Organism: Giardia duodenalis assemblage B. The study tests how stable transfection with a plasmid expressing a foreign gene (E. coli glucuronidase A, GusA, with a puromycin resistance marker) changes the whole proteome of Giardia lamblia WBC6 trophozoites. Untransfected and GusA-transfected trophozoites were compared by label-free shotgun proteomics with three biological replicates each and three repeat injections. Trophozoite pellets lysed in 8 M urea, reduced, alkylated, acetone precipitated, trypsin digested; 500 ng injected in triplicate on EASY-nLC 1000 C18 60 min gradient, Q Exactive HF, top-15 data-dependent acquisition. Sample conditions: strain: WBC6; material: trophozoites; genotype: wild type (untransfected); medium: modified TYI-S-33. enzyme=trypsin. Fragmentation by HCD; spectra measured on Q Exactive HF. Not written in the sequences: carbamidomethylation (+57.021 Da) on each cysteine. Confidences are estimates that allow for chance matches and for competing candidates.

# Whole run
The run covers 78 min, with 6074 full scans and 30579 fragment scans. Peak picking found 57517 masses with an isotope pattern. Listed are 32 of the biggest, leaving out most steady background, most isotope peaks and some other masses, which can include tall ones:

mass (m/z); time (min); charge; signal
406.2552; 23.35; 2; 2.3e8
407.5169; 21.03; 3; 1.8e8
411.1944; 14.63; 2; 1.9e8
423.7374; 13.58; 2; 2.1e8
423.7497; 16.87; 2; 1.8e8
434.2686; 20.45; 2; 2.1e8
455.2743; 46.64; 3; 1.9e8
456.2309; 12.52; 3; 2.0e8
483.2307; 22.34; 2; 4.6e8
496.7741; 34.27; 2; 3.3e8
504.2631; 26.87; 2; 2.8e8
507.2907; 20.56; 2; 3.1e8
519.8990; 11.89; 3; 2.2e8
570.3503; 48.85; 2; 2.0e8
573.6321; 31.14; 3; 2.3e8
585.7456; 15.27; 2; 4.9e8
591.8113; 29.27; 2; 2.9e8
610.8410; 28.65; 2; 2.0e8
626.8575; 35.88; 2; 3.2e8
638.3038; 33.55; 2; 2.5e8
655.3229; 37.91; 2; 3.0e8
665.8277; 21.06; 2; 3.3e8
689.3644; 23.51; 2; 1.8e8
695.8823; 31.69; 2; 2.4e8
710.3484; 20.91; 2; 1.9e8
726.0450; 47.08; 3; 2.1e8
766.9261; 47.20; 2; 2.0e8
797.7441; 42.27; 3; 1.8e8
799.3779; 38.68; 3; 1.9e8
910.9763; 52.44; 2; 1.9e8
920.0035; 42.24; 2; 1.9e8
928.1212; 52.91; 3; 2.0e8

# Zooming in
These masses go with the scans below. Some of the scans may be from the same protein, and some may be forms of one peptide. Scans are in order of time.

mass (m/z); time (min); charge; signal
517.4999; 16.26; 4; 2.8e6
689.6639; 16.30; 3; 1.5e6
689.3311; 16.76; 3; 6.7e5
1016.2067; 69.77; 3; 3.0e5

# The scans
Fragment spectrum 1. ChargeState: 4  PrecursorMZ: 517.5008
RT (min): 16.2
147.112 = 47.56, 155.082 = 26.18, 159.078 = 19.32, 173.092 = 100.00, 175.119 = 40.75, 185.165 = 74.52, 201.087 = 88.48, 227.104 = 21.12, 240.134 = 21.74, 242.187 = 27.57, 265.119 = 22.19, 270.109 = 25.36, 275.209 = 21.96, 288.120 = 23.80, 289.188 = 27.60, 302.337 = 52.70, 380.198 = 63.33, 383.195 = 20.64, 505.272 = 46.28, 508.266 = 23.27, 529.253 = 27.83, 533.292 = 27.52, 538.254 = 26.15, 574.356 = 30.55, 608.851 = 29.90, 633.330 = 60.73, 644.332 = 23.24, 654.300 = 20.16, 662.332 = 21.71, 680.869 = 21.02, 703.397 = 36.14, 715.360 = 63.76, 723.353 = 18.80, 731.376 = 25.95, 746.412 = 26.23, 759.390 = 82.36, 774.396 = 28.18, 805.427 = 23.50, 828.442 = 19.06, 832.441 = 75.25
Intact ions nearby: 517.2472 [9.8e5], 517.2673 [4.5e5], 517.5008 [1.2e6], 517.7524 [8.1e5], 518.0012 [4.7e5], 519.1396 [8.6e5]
What it could be:
1. LKYESEHTSMTPEEEKK isolated at M+1	90%
Marked peaks:
y1 147.112
y2 275.209
y4 533.292
y5 662.332
y6 759.390
y6++ 380.198
b2 242.187
b9++ 538.254
b11++ 654.300
y5-H2O 644.332
b9-H2O++ 529.253

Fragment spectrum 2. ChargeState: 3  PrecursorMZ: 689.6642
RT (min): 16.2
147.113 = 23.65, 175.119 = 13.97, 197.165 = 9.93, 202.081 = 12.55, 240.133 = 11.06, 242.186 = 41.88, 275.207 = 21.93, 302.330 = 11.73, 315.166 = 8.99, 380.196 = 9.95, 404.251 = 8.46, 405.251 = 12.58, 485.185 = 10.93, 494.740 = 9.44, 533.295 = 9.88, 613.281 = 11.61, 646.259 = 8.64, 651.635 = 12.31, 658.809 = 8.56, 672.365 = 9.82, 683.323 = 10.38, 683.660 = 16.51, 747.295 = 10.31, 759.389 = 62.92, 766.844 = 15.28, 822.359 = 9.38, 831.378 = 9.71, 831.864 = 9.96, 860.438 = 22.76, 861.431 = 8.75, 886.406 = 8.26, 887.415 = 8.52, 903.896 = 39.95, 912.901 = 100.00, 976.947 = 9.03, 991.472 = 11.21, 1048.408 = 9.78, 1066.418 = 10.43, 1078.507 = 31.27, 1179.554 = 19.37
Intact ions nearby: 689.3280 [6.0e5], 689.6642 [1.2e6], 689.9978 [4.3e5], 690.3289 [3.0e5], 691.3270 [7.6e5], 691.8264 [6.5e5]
What it could be:
1. LKYESEHTSMTPEEEKK isolated at M+1	99%
Marked peaks:
y1 147.113
y2 275.207
y3 404.251
y4 533.295
y6 759.389
y6++ 380.196
y7 860.438
y8 991.472
y9 1078.507
y10 1179.554
y11++ 658.809
y13++ 766.844
y14++ 831.378
y15++ 912.901
y16++ 976.947
y16+++ 651.635
b2 242.186
b3 405.251
b7 887.415
b8++ 494.740
b14++ 831.864
y14-H2O++ 822.359
y15-H2O++ 903.896
parent-H2O+++ 683.323
parent-NH3+++ 683.660
internal-PEEE 485.185
internal-PEEEK 613.281

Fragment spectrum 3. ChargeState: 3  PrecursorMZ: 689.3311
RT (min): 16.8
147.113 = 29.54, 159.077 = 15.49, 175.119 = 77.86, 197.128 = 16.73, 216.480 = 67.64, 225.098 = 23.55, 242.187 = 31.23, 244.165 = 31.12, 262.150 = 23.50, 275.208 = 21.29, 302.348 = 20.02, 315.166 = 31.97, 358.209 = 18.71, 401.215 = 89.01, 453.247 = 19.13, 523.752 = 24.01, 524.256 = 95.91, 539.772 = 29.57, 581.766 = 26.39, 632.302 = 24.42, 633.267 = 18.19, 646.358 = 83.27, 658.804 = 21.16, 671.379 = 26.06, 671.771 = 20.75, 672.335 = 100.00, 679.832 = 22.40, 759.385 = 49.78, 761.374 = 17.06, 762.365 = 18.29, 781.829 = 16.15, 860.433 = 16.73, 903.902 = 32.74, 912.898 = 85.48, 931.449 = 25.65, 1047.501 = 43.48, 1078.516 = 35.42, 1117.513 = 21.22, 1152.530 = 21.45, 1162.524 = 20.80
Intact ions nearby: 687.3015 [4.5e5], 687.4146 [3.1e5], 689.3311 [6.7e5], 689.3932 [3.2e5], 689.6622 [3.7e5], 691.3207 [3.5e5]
What it could be:
1. LKYESEHTSMTPEEEKK	90%
Marked peaks:
y1 147.113
y2 275.208
y6 759.385
y7 860.433
y9 1078.516
y11++ 658.804
y15++ 912.898
b2 242.187
y10-NH3 1162.524
y10-NH3++ 581.766
y15-H2O++ 903.902

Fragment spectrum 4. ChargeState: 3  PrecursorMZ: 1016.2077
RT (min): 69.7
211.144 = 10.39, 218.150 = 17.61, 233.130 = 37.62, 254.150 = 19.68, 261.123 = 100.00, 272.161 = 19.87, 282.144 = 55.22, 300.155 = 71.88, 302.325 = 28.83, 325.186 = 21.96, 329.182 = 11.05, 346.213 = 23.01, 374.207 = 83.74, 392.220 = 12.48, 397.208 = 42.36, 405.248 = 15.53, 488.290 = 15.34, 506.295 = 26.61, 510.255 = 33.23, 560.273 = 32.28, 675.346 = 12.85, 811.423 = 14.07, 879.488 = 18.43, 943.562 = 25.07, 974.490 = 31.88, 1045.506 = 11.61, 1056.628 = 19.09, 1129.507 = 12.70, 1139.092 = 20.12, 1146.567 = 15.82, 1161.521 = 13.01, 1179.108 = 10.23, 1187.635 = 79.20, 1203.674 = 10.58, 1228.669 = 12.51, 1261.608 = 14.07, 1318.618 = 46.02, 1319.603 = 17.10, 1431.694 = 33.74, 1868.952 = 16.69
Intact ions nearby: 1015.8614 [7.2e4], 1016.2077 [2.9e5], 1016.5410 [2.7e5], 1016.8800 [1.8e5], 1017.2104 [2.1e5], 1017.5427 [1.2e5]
What it could be:
1. (ac)-ASVPYLPPPLTPLNIIGDTAYTTVYEAK	99%
Marked peaks:
y2 218.150
y4 510.255
y7 811.423
y8 974.490
y9 1045.506
y10 1146.567
y11 1261.608
y12 1318.618
y13 1431.694
y17 1868.952
y21++ 1139.092
y22++ 1187.635
b3 300.155
b4 397.208
b5 560.273
y3-H2O 329.182
y22-NH3++ 1179.108
b3-H2O 282.144
a3 272.161
internal-LP 211.144
internal-PY-CO 233.130
internal-PY 261.123
internal-PLN 325.186
internal-PYL 374.207
internal-LPPP 405.248
internal-PPPLT 506.295

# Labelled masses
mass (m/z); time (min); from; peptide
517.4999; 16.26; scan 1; LKYESEHTSMTPEEEKK isolated at M+1
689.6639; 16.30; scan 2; LKYESEHTSMTPEEEKK isolated at M+1
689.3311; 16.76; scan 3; LKYESEHTSMTPEEEKK
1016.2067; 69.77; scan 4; (ac)-ASVPYLPPPLTPLNIIGDTAYTTVYEAK